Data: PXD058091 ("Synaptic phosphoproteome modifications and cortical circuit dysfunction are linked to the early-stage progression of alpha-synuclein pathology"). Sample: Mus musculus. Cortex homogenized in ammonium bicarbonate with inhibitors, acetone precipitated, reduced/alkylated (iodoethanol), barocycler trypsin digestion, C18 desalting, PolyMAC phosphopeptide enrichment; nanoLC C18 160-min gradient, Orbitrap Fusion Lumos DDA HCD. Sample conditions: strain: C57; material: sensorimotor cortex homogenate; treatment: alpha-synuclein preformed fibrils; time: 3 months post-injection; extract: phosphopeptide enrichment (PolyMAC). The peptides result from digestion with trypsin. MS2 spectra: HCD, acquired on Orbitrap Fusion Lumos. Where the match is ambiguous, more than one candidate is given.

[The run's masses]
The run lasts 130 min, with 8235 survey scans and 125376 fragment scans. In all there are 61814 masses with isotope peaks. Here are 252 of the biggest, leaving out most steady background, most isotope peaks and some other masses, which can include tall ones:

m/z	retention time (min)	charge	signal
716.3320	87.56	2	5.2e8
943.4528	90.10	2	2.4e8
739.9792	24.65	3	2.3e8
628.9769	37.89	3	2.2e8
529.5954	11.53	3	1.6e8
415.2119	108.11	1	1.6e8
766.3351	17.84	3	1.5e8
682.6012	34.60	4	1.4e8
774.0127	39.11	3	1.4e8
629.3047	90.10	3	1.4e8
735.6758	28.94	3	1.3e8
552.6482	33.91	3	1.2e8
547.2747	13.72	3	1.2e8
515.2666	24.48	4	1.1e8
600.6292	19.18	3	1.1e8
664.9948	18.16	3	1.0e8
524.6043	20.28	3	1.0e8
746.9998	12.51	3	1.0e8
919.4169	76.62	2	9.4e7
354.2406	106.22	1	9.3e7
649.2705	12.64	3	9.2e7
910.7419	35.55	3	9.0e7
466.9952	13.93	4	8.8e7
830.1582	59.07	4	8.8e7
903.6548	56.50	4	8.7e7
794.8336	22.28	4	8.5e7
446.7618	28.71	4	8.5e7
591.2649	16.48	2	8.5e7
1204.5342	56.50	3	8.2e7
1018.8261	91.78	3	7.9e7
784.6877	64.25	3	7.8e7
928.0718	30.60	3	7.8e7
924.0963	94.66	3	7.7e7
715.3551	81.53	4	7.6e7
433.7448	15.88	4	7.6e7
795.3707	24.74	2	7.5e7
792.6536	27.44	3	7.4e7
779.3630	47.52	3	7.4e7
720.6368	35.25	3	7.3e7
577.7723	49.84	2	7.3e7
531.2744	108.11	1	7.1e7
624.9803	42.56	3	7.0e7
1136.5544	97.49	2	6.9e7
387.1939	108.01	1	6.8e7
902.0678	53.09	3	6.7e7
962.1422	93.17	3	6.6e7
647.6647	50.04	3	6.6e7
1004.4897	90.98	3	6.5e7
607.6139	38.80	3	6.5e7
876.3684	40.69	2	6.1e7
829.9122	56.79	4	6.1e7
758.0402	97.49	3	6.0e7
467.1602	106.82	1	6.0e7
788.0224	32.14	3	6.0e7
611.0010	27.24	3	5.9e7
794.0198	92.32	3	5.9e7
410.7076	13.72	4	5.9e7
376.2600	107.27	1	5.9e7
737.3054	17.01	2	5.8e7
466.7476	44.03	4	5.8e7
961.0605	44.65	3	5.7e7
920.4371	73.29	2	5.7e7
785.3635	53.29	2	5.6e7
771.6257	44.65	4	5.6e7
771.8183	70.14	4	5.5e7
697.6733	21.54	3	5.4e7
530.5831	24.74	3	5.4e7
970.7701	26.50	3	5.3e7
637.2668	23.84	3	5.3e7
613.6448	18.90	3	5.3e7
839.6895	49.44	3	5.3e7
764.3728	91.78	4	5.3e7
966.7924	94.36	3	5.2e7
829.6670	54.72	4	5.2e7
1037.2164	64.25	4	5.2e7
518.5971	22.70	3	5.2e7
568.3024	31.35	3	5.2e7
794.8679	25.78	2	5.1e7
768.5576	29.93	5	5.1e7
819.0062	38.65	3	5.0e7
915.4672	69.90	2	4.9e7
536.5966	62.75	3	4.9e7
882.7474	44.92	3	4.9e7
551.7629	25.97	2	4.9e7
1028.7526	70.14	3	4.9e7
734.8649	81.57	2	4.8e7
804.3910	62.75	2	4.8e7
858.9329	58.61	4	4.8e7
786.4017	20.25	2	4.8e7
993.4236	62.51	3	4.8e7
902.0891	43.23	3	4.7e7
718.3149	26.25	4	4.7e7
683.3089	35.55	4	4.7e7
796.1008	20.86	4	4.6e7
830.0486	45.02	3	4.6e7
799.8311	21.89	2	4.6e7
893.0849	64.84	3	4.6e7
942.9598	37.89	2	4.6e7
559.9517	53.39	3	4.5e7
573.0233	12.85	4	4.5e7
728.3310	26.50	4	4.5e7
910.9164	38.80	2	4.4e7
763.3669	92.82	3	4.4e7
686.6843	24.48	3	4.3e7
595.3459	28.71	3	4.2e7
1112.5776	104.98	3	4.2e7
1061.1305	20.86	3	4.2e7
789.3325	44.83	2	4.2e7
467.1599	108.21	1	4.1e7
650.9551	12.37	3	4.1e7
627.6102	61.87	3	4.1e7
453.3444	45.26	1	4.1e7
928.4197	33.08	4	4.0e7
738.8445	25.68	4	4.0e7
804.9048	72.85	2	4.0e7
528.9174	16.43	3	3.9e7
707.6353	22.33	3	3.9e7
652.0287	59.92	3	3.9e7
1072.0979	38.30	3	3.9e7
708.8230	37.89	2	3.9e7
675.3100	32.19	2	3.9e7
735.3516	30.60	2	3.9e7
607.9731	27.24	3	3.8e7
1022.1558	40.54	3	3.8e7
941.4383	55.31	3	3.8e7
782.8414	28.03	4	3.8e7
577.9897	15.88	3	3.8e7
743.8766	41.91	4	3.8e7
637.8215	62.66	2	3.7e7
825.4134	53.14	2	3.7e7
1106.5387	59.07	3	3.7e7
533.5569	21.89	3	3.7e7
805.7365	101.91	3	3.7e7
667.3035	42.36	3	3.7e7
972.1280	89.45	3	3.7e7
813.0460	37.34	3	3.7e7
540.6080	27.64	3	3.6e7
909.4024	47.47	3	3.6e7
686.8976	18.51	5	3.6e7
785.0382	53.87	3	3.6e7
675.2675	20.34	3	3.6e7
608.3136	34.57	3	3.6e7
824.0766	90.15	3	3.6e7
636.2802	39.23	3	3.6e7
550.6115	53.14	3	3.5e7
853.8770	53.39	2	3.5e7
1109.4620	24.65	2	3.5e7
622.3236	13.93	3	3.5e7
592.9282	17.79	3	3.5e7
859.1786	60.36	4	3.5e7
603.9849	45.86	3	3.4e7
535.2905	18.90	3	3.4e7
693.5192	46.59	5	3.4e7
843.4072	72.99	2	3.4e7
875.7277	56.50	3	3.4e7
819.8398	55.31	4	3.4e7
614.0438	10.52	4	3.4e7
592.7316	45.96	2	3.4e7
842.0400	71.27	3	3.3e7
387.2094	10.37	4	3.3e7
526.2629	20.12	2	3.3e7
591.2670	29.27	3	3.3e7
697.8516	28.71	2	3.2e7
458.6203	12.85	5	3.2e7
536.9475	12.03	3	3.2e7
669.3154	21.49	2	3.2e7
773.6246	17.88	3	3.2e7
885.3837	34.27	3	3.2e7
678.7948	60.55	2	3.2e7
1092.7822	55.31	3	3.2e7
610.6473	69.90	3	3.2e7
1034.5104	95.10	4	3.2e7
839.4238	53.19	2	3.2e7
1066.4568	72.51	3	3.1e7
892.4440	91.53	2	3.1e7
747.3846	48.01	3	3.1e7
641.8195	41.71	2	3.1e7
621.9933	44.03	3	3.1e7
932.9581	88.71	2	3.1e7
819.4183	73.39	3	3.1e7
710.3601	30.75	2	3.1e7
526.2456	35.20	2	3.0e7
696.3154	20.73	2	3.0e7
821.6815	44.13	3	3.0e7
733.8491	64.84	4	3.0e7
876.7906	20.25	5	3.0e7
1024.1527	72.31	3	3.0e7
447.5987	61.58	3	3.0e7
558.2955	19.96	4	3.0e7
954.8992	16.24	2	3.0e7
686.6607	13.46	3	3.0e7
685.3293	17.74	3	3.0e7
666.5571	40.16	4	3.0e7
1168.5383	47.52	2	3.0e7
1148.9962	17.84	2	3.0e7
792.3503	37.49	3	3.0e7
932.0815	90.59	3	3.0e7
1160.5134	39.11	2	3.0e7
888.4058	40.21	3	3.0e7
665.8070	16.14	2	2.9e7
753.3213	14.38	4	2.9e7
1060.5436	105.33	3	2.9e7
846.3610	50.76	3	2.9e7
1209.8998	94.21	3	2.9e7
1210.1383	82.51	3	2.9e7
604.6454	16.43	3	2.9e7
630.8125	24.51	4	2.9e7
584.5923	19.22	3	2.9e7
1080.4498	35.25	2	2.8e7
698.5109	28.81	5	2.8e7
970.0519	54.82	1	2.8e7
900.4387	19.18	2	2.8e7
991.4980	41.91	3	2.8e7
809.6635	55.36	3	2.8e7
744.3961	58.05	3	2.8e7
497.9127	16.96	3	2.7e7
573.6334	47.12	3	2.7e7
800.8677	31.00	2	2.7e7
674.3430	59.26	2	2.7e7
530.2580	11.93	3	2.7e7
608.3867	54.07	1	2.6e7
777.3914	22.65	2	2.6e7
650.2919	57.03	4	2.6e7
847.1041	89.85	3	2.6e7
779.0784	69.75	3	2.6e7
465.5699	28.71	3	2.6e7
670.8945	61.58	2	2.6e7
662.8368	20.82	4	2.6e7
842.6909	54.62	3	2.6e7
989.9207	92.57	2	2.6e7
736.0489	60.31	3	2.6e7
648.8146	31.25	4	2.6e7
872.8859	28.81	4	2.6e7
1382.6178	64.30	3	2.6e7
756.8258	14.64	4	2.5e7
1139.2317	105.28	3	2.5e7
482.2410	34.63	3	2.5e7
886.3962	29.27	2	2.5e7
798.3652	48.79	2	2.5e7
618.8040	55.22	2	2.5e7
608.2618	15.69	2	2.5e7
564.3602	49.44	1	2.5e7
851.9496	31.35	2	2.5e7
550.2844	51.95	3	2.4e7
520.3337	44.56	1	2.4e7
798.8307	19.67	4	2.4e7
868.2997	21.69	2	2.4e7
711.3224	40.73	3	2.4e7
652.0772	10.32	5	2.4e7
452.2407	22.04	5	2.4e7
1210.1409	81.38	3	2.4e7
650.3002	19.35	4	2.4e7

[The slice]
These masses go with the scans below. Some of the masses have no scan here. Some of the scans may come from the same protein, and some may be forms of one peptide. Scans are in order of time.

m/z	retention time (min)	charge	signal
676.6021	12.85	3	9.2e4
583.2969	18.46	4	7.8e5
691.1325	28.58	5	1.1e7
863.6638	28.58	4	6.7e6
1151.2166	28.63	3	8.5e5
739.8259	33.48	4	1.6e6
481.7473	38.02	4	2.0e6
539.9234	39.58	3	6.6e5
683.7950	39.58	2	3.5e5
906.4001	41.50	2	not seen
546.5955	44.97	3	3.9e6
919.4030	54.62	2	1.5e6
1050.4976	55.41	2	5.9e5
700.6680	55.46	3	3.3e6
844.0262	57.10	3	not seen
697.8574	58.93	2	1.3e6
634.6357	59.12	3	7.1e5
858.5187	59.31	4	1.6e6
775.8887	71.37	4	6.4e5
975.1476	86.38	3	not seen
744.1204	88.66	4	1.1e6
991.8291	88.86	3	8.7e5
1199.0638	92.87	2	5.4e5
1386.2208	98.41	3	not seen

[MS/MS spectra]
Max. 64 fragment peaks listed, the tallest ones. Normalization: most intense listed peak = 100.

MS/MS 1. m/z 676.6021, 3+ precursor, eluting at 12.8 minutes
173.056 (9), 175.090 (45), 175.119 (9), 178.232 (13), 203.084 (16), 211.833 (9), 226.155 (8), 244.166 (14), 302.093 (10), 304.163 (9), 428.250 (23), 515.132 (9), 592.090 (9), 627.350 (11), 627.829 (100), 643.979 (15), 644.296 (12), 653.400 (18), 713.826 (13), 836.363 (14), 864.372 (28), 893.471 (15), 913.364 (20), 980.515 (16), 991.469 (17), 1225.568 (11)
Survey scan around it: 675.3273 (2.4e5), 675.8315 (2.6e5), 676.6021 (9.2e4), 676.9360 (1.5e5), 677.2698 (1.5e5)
Annotated peaks: y2 +PK (244.166), y4 +PS (428.250), y6 +PK (653.400), y10 (991.469), y18++ (913.364), b2 +AM (203.084), y2-H2O (226.155), y11-H3PO4 (980.515), y15-H3PO4++ (713.826), y18-H3PO4++ (864.372), a2 (175.090), int(GD) (173.056)
ID: AMGDEDSDESGGGS[+79.9663]PKPSPK
Reliability: strong

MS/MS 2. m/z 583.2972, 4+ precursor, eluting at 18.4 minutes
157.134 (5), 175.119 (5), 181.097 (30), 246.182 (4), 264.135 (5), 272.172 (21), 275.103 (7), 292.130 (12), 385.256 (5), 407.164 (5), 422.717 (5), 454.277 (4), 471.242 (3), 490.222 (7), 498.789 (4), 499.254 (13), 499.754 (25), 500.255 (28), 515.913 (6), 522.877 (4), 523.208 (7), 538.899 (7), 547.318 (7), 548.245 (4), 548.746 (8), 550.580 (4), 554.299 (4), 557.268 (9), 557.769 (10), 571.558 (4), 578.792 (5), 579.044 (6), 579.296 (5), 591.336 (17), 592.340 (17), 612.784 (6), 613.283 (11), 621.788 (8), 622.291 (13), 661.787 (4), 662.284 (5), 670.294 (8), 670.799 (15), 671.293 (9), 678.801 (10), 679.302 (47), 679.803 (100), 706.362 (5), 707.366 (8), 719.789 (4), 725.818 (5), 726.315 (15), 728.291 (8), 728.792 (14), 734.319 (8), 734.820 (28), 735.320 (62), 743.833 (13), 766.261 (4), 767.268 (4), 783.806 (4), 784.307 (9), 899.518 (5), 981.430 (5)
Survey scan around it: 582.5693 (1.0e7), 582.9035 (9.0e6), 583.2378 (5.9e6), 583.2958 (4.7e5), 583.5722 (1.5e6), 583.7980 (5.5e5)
Annotated peaks: y2 +VK (246.182), y8 (899.518), y9++ +P (498.789), y10++ +P (547.318), y11-NH3++ (622.291), prec-H2O++++ (578.792), prec-NH3++++ (579.044), prec-NH3++++ M+1 (579.296)
ID: EADSKPVSQKS[+79.9663]PPPAEKVEVK
Reliability: weak
Close rivals: EADSKPVS[+79.9663]QKSPPPAEKVEVK - very weak; EADS[+79.9663]KPVSQKSPPPAEKVEVK - very weak
Positional isomers that this scan does not fully resolve.

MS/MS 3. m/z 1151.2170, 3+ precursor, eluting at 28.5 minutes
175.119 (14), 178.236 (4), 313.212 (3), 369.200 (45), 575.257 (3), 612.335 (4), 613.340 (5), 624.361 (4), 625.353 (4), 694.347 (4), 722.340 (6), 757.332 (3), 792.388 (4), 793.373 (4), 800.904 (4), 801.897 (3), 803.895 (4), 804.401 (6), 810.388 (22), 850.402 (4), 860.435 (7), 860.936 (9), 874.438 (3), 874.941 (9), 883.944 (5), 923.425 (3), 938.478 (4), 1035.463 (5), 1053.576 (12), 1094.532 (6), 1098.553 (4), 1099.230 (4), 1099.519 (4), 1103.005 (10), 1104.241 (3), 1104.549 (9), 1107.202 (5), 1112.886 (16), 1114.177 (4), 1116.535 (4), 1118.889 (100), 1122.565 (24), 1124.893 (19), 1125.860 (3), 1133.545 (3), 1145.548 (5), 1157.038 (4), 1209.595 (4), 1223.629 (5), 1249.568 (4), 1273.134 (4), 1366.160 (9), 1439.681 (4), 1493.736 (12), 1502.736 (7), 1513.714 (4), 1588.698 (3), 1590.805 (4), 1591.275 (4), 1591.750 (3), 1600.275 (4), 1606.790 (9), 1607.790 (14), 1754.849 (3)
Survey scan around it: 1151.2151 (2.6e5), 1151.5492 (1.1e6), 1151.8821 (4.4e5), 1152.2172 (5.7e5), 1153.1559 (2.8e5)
Annotated peaks: y1 +R (175.119), y3 +GH (369.200), y8 (810.388), y9 +K (938.478), y11 +PS (1122.565), y12 +T (1223.629), y16 (1606.790), y16++ (803.895), b2 +RR (313.212), b5 +S[+79.9663]LE (722.340), b8 +PSE (1035.463), b9++ +N (575.257), b13 (1513.714), b17++ (923.425), y8-H2O (792.388), y8-NH3 (793.373), y11-H2O (1104.549), b5-H3PO4 (624.361), b16-H3PO4++ (800.904), b17-H3PO4++ (874.438), b22-H3PO4++ (1116.535), b22-NH3++ (1157.038), prec-NH3+++ (1145.548), y16++ M+1 (804.401), y16 M+1 (1607.790)
ID: RRS[+79.9663]LEPSENVHGAGGAFPASQTPSKPASADGHR
Reliability: strong
Close rivals: RRSLEPS[+79.9663]ENVHGAGGAFPASQTPSKPASADGHR - very weak
Positional isomers that this scan does not fully resolve.

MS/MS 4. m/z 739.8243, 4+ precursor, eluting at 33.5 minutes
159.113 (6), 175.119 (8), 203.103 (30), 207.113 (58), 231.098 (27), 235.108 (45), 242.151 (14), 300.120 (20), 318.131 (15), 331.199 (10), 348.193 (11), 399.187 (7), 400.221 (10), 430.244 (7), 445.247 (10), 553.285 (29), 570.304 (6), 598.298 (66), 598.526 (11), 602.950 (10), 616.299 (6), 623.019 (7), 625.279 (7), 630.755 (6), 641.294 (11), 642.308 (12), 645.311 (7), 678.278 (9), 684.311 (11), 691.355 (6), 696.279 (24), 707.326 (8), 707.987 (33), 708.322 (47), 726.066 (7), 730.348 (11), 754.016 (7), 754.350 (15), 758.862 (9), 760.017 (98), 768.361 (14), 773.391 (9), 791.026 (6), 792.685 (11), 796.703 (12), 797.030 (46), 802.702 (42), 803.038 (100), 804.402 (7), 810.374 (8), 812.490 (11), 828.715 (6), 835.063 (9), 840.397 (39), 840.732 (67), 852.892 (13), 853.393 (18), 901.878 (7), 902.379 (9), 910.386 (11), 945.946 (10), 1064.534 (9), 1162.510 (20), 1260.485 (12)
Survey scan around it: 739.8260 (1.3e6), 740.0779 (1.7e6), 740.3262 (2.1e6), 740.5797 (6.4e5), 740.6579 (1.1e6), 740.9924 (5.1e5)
Annotated peaks: none
ID: none found

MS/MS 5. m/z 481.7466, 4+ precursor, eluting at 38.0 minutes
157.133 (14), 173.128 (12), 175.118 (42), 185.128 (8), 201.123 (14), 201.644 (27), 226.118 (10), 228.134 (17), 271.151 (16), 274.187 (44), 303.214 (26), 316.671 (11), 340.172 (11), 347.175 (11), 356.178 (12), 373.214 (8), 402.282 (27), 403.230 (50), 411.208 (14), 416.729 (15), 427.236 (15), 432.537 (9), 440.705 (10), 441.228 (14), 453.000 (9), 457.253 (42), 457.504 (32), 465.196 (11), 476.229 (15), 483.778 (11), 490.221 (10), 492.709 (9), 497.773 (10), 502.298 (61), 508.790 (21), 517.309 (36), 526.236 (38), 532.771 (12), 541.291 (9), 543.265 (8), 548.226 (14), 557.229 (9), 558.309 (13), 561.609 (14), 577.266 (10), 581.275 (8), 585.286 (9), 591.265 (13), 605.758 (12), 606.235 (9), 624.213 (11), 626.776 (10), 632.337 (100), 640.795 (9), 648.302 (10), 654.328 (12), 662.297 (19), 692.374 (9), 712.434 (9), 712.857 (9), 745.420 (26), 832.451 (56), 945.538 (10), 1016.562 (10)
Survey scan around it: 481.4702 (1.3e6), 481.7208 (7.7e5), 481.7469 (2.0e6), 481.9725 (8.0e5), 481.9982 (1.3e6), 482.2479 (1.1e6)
Annotated peaks: y1 +R (175.118), b6 (632.337), b6++ (316.671), b7 +L (745.420), b7++ (373.214), b8 +S (832.451), b8++ (416.729), prec-H3PO4++++ (457.253), prec-H3PO4++++ M+1 (457.504)
ID: M[+15.9949]KSVGILSPSY[+79.9663]TLLYR
Reliability: weak
Close rivals: M[+15.9949]KSVGILSPSYT[+79.9663]LLYR - very weak; M[+15.9949]KSVGILSPS[+79.9663]YTLLYR - very weak; M[+15.9949]KSVGILSPSYTLLY[+79.9663]R - very weak
Positional isomers that this scan does not fully resolve.

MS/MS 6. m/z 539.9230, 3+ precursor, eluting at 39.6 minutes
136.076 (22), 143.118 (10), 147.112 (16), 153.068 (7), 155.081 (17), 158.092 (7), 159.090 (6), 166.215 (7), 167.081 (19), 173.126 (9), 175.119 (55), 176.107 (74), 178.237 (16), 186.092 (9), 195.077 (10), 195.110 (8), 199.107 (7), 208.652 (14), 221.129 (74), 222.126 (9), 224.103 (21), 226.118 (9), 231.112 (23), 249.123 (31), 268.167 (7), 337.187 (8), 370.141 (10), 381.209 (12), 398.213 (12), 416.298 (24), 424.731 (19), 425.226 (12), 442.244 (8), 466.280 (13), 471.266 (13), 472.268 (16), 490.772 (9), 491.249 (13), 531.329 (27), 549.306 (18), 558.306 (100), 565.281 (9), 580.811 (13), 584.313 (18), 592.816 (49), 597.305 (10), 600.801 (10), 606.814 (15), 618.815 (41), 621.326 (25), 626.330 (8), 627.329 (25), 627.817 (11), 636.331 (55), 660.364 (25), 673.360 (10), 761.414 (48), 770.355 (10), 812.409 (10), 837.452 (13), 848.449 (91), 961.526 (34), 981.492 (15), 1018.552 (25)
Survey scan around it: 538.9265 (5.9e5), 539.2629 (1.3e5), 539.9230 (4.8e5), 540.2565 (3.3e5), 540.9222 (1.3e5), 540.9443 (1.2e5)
Annotated peaks: y1 +R (175.119), y3 +LK (416.298), y3++ (208.652), y4 +D (531.329), y5 +E (660.364), y6 +T (761.414), y6++ (381.209), y7 +S (848.449), y7++ (424.731), y8 +L (961.526), y9 +G (1018.552), y10++ +P (558.306), b2 +FT (249.123), y1-NH3 (158.092), y8-H2O++ (472.268), y10-H2O++ (549.306), y11-H3PO4++ (592.816), y12-H3PO4++ (636.331), b2-H2O (231.112), a2 (221.129), int(PG) (155.081), int(PGL) (268.167)
ID: FTSS[+79.9663]PGLSTEDLKR
Reliability: very strong

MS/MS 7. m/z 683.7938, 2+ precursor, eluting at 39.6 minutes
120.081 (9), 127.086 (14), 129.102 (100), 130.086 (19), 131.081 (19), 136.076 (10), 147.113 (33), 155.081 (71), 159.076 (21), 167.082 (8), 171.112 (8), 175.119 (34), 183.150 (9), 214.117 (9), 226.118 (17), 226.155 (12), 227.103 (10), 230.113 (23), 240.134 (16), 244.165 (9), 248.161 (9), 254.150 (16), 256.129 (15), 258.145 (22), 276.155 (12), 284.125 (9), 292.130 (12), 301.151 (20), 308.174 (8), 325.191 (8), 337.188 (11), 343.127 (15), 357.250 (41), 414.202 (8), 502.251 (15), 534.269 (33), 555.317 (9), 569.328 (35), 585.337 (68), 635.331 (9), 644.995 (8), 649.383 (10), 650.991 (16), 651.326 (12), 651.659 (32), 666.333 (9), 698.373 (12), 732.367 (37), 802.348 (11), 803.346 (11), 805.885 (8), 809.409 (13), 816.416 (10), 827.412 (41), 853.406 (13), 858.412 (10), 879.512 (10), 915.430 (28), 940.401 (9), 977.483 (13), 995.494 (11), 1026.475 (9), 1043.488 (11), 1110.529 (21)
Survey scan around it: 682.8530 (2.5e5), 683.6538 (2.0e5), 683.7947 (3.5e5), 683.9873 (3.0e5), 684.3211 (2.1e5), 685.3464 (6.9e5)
Annotated peaks: y1 +K (147.113), y3 +PL (357.250), y5 +PD (569.328), y6 +E (698.373), y7 +E (827.412), b2 +SA (159.076), y1-H2O (129.102), y1-NH3 (130.086), y7-H2O (809.409), y9-H3PO4 (995.494), y10-H3PO4 (1110.529), b4-H3PO4 (343.127), a2 (131.081)
ID: SADS[+79.9663]VEEPDPLK
Reliability: very strong

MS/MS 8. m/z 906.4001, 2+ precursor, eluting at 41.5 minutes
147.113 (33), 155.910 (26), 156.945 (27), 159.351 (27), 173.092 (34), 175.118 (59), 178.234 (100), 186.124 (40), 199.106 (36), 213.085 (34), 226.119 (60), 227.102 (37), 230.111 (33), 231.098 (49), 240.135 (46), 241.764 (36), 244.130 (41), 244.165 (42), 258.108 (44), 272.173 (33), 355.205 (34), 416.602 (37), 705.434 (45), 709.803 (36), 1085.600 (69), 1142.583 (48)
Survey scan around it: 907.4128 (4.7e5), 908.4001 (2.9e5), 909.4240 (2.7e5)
Annotated peaks: none
ID: no reliable match

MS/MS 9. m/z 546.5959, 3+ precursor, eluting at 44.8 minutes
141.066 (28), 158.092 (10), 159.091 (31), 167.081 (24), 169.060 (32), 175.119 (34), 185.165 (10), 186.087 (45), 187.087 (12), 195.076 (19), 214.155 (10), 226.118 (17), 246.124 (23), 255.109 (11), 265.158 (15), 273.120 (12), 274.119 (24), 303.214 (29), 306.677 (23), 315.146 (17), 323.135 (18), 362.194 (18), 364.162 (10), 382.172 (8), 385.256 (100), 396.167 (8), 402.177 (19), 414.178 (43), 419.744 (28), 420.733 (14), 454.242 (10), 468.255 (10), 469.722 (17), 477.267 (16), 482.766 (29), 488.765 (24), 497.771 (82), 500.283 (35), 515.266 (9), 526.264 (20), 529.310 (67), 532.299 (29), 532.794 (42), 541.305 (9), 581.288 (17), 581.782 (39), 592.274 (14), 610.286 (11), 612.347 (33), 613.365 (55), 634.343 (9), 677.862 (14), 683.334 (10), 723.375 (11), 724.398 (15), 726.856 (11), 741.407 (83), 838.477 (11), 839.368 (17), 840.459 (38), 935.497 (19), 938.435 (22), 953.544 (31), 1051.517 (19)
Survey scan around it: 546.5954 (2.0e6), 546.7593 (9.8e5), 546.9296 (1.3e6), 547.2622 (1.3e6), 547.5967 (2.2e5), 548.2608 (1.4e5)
Annotated peaks: y1 +R (175.119), y2 +K (303.214), y4 +PE (529.310), y4++ (265.158), y6 +ET[+79.9663] (839.368), y7 +V (938.435), y7++ (469.722), y8 +L (1051.517), y8++ (526.264), y10++ +WQ (683.334), y11++ +S (726.856), b2 +AN (186.087), b3 +S (273.120), y5-H3PO4 (612.347), y5-H3PO4++ (306.677), y7-H3PO4 (840.459), y7-H3PO4++ (420.733), y8-H3PO4 (953.544), y9-H3PO4++ (541.305), y9-H2O++ (581.288), y9-NH3++ (581.782), y10-H3PO4++ (634.343), y11-H3PO4++ (677.862), b2-NH3 (169.060), b3-H2O (255.109), a2 (158.092), int(SW-CO) (246.124), int(SW) (274.119), int(WQ) (315.146), int(SWQ) (402.177), int(SWQL) (515.266), imm(W) (159.091)
ID: ANSWQLVET[+79.9663]PEKR
Reliability: very strong

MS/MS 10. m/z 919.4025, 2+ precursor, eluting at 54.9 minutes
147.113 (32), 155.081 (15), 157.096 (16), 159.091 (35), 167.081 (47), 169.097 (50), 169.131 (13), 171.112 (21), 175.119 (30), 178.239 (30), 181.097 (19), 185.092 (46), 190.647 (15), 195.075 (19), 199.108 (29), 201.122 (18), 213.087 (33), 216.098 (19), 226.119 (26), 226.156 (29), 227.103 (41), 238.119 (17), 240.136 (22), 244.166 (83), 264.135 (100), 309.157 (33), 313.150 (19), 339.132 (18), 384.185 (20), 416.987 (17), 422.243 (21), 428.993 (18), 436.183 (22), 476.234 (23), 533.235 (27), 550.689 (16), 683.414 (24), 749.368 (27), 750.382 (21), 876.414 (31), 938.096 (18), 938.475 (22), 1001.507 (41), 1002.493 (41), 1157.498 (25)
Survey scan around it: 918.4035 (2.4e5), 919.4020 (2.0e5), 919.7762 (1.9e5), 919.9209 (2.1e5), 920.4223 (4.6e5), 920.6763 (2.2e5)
Annotated peaks: none
ID: no peptide assigned

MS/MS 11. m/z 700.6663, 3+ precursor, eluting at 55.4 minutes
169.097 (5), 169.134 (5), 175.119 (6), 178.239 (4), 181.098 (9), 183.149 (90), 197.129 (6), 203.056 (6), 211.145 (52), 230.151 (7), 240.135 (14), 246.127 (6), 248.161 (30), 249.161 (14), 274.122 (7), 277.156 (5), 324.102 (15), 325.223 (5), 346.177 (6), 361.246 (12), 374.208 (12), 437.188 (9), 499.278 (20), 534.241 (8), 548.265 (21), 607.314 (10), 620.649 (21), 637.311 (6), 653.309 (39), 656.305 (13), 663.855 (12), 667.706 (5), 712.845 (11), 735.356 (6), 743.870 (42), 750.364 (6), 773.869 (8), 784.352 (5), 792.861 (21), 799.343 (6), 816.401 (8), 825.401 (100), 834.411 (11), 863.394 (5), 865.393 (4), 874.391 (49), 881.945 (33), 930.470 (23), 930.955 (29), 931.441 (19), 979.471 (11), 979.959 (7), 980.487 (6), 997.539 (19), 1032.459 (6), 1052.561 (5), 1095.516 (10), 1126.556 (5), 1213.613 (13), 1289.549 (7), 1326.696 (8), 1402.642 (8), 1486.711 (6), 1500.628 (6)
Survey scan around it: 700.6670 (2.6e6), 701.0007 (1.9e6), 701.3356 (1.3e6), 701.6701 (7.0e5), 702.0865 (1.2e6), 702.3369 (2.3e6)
Annotated peaks: y2 +TK (248.161), y3 +L (361.246), y9 (1095.516), y9++ (548.265), y11++ +SE (656.305), y12++ +L (712.845), y13++ +C[+57.0215] (792.861), y14++ +Y (874.391), y16+++ +PL (653.309), b3 +AAP (240.135), y2-H2O (230.151), y9-H3PO4 (997.539), y9-H3PO4++ (499.278), y11-H3PO4 (1213.613), y11-H3PO4++ (607.314), y12-H3PO4 (1326.696), y12-H3PO4++ (663.855), y13-H3PO4++ (743.870), y13-NH3++ (784.352), y14-H3PO4++ (825.401), y14-H2O++ (865.393), y15-H3PO4++ (881.945), y16-H3PO4++ (930.470), int(AP) (169.097), int(PL-CO) (183.149), int(PL) (211.145), int(C[+57.0215]L-CO) (246.127), int(LY-CO) (249.161), int(C[+57.0215]L) (274.122), int(LY) (277.156), int(YC[+57.0215]) (324.102), int(PLY) (374.208), int(LYC[+57.0215]) (437.188), int(PLYC[+57.0215]) (534.241)
ID: AAPLYC[+57.0215]LSEPRGS[+79.9663]QELTK
Reliability: very strong

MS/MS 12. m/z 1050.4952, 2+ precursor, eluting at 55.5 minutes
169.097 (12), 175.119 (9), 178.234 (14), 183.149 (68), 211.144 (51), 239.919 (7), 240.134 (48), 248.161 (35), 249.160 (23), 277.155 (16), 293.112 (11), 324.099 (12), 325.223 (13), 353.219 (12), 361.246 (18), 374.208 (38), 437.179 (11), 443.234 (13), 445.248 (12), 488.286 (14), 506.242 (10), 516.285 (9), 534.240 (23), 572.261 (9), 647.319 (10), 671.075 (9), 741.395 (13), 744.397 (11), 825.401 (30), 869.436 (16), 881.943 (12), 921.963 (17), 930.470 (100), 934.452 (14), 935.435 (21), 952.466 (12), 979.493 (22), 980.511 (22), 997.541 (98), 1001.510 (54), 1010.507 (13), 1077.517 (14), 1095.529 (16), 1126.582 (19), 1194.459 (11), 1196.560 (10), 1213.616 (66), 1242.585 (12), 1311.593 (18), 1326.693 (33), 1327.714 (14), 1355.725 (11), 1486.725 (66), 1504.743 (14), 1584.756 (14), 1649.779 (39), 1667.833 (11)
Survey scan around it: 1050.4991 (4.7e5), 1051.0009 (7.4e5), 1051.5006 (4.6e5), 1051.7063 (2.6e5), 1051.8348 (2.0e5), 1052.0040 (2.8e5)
The same neutral mass as scan 11, at another charge and at about the same time. The peaks in common include that scan's b3, y2, y3 and y9.
Annotated peaks: y2 +TK (248.161), y3 +L (361.246), y9 (1095.529), y11 +SE (1311.593), b3 +AAP (240.134), b4 +L (353.219), b5 +Y (516.285), y7-H3PO4 (744.397), y9-H3PO4 (997.541), y9-H2O (1077.517), y10-H3PO4 (1126.582), y11-H3PO4 (1213.616), y12-H3PO4 (1326.693), y13-H3PO4 (1486.725), y14-H3PO4 (1649.779), y14-H3PO4++ (825.401), y15-H3PO4++ (881.943), y16-H3PO4++ (930.470), a4 (325.223), a5 (488.286), prec-H3PO4++ (1001.510), int(AP) (169.097), int(PL-CO) (183.149), int(PL) (211.144), int(LY-CO) (249.160), int(LY) (277.155), int(PLY) (374.208), int(APLY) (445.248), int(PLYC[+57.0215]) (534.240), int(PLYC[+57.0215]L) (647.319)
ID: AAPLYC[+57.0215]LSEPRGS[+79.9663]QELTK
Reliability: very strong

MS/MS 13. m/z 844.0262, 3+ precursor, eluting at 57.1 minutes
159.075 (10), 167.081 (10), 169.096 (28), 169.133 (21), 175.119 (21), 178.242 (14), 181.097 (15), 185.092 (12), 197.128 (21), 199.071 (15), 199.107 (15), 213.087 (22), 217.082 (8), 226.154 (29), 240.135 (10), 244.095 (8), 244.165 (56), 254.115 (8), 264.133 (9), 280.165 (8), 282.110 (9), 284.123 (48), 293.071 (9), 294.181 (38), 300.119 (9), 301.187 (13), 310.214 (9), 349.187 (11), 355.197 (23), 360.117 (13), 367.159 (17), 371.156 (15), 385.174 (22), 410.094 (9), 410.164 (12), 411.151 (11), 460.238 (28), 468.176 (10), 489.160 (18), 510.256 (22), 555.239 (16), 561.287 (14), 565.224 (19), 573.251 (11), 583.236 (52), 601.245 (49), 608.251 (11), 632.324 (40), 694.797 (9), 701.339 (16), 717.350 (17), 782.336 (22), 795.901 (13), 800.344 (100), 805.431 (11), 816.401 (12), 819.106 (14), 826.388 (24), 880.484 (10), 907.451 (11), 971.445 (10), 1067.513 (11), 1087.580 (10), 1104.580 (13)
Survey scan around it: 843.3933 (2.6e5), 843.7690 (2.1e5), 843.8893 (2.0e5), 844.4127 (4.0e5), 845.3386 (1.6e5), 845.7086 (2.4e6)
Annotated peaks: none
ID: no reliable match

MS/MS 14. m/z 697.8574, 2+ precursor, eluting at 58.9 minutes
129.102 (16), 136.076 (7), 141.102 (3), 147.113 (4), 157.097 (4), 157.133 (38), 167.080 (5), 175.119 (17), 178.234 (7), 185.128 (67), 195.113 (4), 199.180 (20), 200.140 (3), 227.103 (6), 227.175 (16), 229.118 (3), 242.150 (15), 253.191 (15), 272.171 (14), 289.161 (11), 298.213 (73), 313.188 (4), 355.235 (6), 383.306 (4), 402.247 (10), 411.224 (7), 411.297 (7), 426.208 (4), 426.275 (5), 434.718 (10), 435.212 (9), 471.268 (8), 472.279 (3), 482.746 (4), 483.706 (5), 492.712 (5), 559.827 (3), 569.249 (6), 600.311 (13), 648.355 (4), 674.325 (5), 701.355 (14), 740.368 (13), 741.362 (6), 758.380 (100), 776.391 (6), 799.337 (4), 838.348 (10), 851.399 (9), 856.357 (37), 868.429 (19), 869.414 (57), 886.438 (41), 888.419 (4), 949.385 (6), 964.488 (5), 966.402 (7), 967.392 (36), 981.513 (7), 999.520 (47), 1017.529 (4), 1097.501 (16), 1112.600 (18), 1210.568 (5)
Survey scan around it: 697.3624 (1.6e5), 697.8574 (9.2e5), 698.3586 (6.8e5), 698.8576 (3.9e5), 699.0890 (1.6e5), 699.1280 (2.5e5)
Annotated peaks: y1 +R (175.119), y2 +N (289.161), y3 +L (402.247), y4 +S[+79.9663] (569.249), y6 +TE (799.337), y7 +G (856.357), y8++ +Q (492.712), y9 +L (1097.501), b2 +AL (185.128), b3 +L (298.213), b4 +L (411.297), y4-H3PO4 (471.268), y5-H3PO4 (600.311), y6-H3PO4 (701.355), y7-H3PO4 (758.380), y7-H2O (838.348), y8-H3PO4 (886.438), y8-H2O (966.402), y8-NH3 (967.392), y8-H2O++ (483.706), y9-H3PO4 (999.520), y10-H3PO4 (1112.600), a2 (157.133), int(LL-CO) (199.180), int(LL) (227.175), int(LQ) (242.150), int(LLQ) (355.235)
ID: ALLLQGTES[+79.9663]LNR
Reliability: very strong

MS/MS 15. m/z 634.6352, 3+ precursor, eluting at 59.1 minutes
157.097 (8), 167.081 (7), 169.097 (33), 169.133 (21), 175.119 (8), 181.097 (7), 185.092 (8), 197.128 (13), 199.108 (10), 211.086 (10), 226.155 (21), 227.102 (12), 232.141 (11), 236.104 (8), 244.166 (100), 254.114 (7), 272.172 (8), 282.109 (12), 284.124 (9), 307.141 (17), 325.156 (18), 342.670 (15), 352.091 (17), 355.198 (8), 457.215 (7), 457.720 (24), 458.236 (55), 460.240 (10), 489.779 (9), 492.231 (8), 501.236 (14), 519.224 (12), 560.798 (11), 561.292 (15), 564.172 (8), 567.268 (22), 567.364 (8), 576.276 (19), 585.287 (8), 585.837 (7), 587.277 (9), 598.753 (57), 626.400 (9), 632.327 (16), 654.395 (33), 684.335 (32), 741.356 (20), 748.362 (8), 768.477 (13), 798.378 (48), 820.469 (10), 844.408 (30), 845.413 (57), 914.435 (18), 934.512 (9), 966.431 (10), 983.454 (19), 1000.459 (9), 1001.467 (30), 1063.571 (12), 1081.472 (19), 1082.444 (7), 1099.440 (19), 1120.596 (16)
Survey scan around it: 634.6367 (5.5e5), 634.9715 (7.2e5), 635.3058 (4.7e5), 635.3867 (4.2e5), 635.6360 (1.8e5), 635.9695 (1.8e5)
Annotated peaks: y1 +R (175.119), y2 +G (232.141), y3++ +E (181.097), y4 +P (458.236), y5 +E (587.277), y6 +P (684.335), y6++ (342.670), y7 +G (741.356), y8 +G (798.378), b5 (567.364), b6 +S (654.395), b8-H3PO4 (820.469), b10-H3PO4 (1063.571), b11-H3PO4 (1120.596), b11-H3PO4++ (560.798), a6 (626.400), int(GPE) (284.124), int(SPS[+79.9663]) (352.091)
ID: RPLLSSPS[+79.9663]WGGPEPEGR
Reliability: strong
Close rivals: RPLLSS[+79.9663]PSWGGPEPEGR - very weak
Positional isomers that this scan does not fully resolve.

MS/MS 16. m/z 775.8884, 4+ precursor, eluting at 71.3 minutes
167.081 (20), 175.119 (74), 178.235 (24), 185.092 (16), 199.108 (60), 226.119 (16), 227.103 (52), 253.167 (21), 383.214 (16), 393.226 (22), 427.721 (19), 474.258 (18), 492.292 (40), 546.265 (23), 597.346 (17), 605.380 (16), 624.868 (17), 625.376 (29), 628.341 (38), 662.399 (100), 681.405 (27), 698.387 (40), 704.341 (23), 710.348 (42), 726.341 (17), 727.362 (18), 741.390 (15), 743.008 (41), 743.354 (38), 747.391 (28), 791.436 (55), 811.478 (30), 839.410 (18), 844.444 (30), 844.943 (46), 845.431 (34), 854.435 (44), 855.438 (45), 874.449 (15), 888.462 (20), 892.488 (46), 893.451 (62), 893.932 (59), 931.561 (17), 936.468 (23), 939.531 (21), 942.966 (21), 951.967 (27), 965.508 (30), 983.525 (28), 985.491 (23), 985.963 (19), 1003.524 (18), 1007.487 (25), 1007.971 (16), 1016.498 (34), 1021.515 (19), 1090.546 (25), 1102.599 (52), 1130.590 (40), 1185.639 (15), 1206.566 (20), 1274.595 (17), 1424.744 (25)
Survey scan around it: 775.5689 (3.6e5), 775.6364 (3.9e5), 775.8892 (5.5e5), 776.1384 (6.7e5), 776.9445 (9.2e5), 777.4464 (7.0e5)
Annotated peaks: y1 +R (175.119), y3 +AH (383.214), y5 +TL (597.346), y6 +T (698.387), y7 +L (811.478), y8 +Q (939.531), y13 (1424.744), b6 (681.405), b9 +QSS (983.525), b10 +F (1130.590), y14-H3PO4++ (747.391), y16-H3PO4++ (844.444), b2-NH3 (253.167), b9-H2O (965.508), a10 (1102.599), y16-H3PO4++ M+1 (844.943)
ID: LRPQSVQSSFPSPPS[+79.9663]PSSDVQLTTLAHR picked at isotope +1
Reliability: moderate

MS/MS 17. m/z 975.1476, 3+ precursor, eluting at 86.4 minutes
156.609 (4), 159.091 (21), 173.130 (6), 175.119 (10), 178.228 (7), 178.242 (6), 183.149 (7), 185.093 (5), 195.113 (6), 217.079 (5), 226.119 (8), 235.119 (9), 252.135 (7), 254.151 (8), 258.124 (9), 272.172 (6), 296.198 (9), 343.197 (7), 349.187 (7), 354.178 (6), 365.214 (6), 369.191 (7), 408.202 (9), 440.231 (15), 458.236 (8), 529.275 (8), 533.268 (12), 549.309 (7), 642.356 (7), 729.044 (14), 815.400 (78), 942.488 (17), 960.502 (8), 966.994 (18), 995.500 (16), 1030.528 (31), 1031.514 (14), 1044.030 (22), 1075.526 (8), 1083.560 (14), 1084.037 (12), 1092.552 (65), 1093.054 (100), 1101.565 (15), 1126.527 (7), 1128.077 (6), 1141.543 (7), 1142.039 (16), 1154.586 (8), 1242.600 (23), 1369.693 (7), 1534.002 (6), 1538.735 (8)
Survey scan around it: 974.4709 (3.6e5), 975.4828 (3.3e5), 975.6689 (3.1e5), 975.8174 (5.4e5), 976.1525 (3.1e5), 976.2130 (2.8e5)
Annotated peaks: y1 +R (175.119), y3 +SS (349.187), y5 +PS (533.268), y9 (815.400), y9++ (408.202), y11 +SK (1030.528), y13 +PD (1242.600), y24++ (1141.543), b6 (642.356), y21-H3PO4++ (966.994), y22-H3PO4++ (995.500), y23-H3PO4++ (1044.030), y24-H3PO4++ (1092.552), y25-H3PO4++ (1128.077), b3-H2O (296.198), a2 (173.130), prec-H3PO4+++ (942.488), int(PS) (185.093), int(PP) (195.113), int(GAP) (226.119), int(PPG) (252.135), int(WA) (258.124), imm(W) (159.091), y24-H3PO4++ M+1 (1093.054), y24++ M+1 (1142.039)
ID: LSLWAAPPGPPLSGGLS[+79.9663]PDSKPGGAPSSSR
Reliability: strong
Close rivals: LSLWAAPPGPPLS[+79.9663]GGLSPDSKPGGAPSSSR - very weak
Positional isomers that this scan does not fully resolve.

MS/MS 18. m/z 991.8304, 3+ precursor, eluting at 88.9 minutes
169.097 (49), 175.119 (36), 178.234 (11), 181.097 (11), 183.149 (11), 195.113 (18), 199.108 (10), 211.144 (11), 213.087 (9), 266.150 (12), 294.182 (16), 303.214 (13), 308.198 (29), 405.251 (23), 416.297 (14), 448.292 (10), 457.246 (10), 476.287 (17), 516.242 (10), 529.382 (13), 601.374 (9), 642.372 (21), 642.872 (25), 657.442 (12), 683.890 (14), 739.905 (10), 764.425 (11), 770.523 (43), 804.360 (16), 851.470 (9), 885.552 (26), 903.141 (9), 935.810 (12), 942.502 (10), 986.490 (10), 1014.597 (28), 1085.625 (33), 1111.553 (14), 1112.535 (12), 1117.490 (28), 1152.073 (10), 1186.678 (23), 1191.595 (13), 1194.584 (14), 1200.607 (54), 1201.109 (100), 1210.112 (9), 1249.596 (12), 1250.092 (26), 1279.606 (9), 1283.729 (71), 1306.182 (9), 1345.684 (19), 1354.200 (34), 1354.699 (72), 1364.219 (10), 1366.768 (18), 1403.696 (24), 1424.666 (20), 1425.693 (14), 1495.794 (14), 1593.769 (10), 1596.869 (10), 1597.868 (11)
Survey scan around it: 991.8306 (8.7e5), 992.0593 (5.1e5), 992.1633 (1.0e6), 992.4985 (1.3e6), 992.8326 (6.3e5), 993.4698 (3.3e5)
Annotated peaks: y1 +R (175.119), y2 +K (303.214), y3 +L (416.297), y4 +L (529.382), y5 +Q (657.442), y6 +I (770.523), y7 +D (885.552), y8 +E (1014.597), y9 +A (1085.625), y10 +T (1186.678), y11 +P (1283.729), y11++ (642.372), y21++ (1249.596), b2 +AP (169.097), b3 +P (266.150), b5 +PL (476.287), y12-H3PO4 (1366.768), y12-H3PO4++ (683.890), y14-H3PO4 (1596.869), y20-H3PO4++ (1152.073), y21-H3PO4++ (1200.607), y24-H3PO4++ (1354.200), a5 (448.292), int(PT-H2O) (181.097), int(PL-CO) (183.149), int(PP) (195.113), int(PT) (199.108), int(PL) (211.144), int(PPV) (294.182), int(PPL) (308.198), int(PPPL) (405.251), int(PPVY) (457.246), int(PPLPPV) (601.374), y11++ M+1 (642.872), y21-H3PO4++ M+1 (1201.109), y21++ M+1 (1250.092), y24-H3PO4++ M+1 (1354.699), y14-H3PO4 M+1 (1597.868)
ID: APPPLPPVYSMETET[+79.9663]PTAEDIQLLKR
Reliability: very strong

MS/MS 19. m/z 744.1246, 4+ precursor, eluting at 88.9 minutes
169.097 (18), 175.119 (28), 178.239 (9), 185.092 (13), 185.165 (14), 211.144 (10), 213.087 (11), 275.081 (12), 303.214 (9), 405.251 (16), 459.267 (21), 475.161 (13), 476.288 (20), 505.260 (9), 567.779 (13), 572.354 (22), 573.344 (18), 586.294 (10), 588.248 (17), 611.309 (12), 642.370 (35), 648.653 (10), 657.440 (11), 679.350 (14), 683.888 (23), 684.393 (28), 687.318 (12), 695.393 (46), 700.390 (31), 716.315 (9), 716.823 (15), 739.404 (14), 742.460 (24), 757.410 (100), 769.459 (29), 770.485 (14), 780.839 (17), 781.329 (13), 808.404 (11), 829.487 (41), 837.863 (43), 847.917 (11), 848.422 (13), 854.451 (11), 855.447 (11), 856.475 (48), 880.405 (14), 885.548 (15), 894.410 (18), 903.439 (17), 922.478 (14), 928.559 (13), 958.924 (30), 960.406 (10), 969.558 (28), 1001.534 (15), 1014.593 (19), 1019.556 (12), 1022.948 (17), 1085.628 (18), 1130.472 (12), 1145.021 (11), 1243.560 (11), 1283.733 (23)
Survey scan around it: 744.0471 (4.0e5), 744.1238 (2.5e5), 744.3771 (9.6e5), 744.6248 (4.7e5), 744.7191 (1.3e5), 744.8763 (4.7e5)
The same neutral mass as scan 18, in a different charge state and at about the same time. Recurring here: scan 18's y1, y2, y5, y7, y8, y9, y11 and y11++.
Annotated peaks: y1 +R (175.119), y2 +K (303.214), y5 +QLL (657.440), y7 +DI (885.548), y8 +E (1014.593), y9 +A (1085.628), y11 +PT (1283.733), y11++ (642.370), y14++ +TET[+79.9663] (847.917), y23+++ (903.439), b2 +AP (169.097), b5 +PPL (476.288), b6 +P (573.344), b8 +PV (769.459), b10 +YS (1019.556), y12-H3PO4++ (683.888), int(PPPL) (405.251), y12-H3PO4++ M+1 (684.393), y14++ M+1 (848.422)
ID: APPPLPPVYSMETET[+79.9663]PTAEDIQLLKR
Reliability: strong
Close rivals: APPPLPPVYSMET[+79.9663]ETPTAEDIQLLKR - very weak
Positional isomers that this scan does not fully resolve.
Probably co-isolated: RVTNDARENEMDENLEQVSGIIGNLR [z=4] - y4 (459.267), y5 (572.354), b5 (586.294), y7 (742.460), y8 (829.487), y9 (928.559)

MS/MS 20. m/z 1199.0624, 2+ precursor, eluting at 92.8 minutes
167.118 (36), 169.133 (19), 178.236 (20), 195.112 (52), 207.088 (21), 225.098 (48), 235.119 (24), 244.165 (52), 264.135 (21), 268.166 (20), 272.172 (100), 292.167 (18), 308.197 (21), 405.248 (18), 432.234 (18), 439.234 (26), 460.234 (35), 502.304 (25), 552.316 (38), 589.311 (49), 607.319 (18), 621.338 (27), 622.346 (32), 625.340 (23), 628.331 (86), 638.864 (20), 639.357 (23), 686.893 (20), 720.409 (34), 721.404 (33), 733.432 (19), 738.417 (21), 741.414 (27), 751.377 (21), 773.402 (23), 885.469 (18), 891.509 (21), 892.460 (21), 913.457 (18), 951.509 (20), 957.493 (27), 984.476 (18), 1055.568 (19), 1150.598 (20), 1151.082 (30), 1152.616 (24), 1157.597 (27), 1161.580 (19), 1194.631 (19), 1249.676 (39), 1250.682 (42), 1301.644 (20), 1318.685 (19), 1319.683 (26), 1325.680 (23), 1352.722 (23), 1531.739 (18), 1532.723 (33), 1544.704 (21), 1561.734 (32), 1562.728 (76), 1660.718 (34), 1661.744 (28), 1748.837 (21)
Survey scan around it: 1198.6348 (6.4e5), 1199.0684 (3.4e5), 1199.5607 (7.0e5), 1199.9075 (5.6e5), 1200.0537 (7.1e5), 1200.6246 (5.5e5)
Annotated peaks: y2 +PR (272.172), b2 +HS (225.098), b4 +TL (439.234), b5 +L (552.316), b6 +S (639.357), b7 +V (738.417), y11-H3PO4 (1161.580), y15-H3PO4 (1561.734), b2-H2O (207.088), b6-H2O (621.338), b7-H2O (720.409)
ID: HSTLLSVPDSTLASMFSPSS[+79.9663]PR
Reliability: moderate
Close rivals: HSTLLSVPDSTLASMFS[+79.9663]PSSPR - very weak; HSTLLSVPDSTLAS[+79.9663]MFSPSSPR - very weak
Positional isomers that this scan does not fully resolve.

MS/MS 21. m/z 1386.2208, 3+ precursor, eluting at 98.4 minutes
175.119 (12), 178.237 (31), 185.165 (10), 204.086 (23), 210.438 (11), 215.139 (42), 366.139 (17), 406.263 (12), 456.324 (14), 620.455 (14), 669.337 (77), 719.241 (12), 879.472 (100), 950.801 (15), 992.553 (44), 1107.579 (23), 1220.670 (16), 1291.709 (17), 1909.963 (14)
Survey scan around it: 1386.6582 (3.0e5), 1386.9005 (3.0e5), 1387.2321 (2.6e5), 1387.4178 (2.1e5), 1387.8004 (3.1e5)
Annotated peaks: y1 +R (175.119), y5 (669.337), y7 +PL (879.472), y8 +L (992.553), y9 +D (1107.579), y10 +L (1220.670), y11 +A (1291.709), y17 (1909.963)
ID: EADLS[+79.9663]DQYEAAC[+57.0215]ESAC[+57.0215]S[+79.9663]EAESTTAEALDLPLPSYFR
Reliability: very weak
Close rivals: EADLS[+79.9663]DQYEAAC[+57.0215]ES[+79.9663]AC[+57.0215]SEAESTTAEALDLPLPSYFR - very weak; EADLSDQYEAAC[+57.0215]ES[+79.9663]AC[+57.0215]S[+79.9663]EAESTTAEALDLPLPSYFR - very weak
Positional isomers that this scan does not fully resolve.

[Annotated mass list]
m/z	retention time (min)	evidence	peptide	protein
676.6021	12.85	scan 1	AMGDEDSDESGGGS[+79.9663]PKPSPK	Dlgap4
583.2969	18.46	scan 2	EADSKPVSQKS[+79.9663]PPPAEKVEVK (only a guess)	Bag3, if the peptide is right
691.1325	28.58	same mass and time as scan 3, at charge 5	RRS[+79.9663]LEPSENVHGAGGAFPASQTPSKPASADGHR (site uncertain)	Src
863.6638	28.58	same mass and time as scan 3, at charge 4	RRS[+79.9663]LEPSENVHGAGGAFPASQTPSKPASADGHR (site uncertain)	Src
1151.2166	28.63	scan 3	RRS[+79.9663]LEPSENVHGAGGAFPASQTPSKPASADGHR (site uncertain)	Src
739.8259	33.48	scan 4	unassigned	-
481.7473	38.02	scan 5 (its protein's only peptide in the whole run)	M[+15.9949]KSVGILSPSY[+79.9663]TLLYR (site uncertain)	Dennd11 (rests on one peptide)
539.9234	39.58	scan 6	FTSS[+79.9663]PGLSTEDLKR	Cask (or a close relative)
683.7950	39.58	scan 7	SADS[+79.9663]VEEPDPLK	Jcad
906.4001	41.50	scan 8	unassigned	-
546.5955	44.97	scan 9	ANSWQLVET[+79.9663]PEKR	Dlgap4
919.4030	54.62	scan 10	unassigned	-
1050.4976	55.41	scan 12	AAPLYC[+57.0215]LSEPRGS[+79.9663]QELTK	Jcad
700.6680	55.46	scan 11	AAPLYC[+57.0215]LSEPRGS[+79.9663]QELTK	Jcad
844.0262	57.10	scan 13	unassigned	-
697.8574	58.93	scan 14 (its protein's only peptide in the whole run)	ALLLQGTES[+79.9663]LNR	Vti1b (rests on one peptide)
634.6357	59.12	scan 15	RPLLSSPS[+79.9663]WGGPEPEGR (site uncertain)	Agap2
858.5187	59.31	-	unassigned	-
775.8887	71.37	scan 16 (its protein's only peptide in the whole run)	LRPQSVQSSFPSPPS[+79.9663]PSSDVQLTTLAHR picked at isotope +1 (uncertain)	Aup1, if the peptide is right (rests on one peptide)
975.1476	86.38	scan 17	LSLWAAPPGPPLSGGLS[+79.9663]PDSKPGGAPSSSR (site uncertain)	Agap2
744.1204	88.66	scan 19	APPPLPPVYSMETET[+79.9663]PTAEDIQLLKR (site uncertain)	Ppp2r5d
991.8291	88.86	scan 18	APPPLPPVYSMETET[+79.9663]PTAEDIQLLKR	Ppp2r5d
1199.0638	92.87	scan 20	HSTLLSVPDSTLASMFSPSS[+79.9663]PR (site uncertain)	Kctd8
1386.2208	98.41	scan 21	EADLS[+79.9663]DQYEAAC[+57.0215]ESAC[+57.0215]S[+79.9663]EAESTTAEALDLPLPSYFR (only a guess)	Dlgap4, if the peptide is right

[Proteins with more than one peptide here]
- Scans 1 and 9: 2 peptides of Disks large-associated protein 4 (Dlgap4, B1AZP2). These scans cover residues 371-390 and 907-919 of its 992 residues. Scan 21 may belong here too.
- Scans 7, 11 and 12: 2 peptides of Junctional cadherin 5-associated protein (Jcad, Q5DTX6). These scans cover residues 968-985 and 1245-1256 of its 1320 residues.
- Scans 15 and 17: 2 peptides of Arf-GAP with GTPase, ANK repeat and PH domain-containing protein 2 (Agap2, Q3UHD9). These scans cover residues 112-158 of its 1186 residues.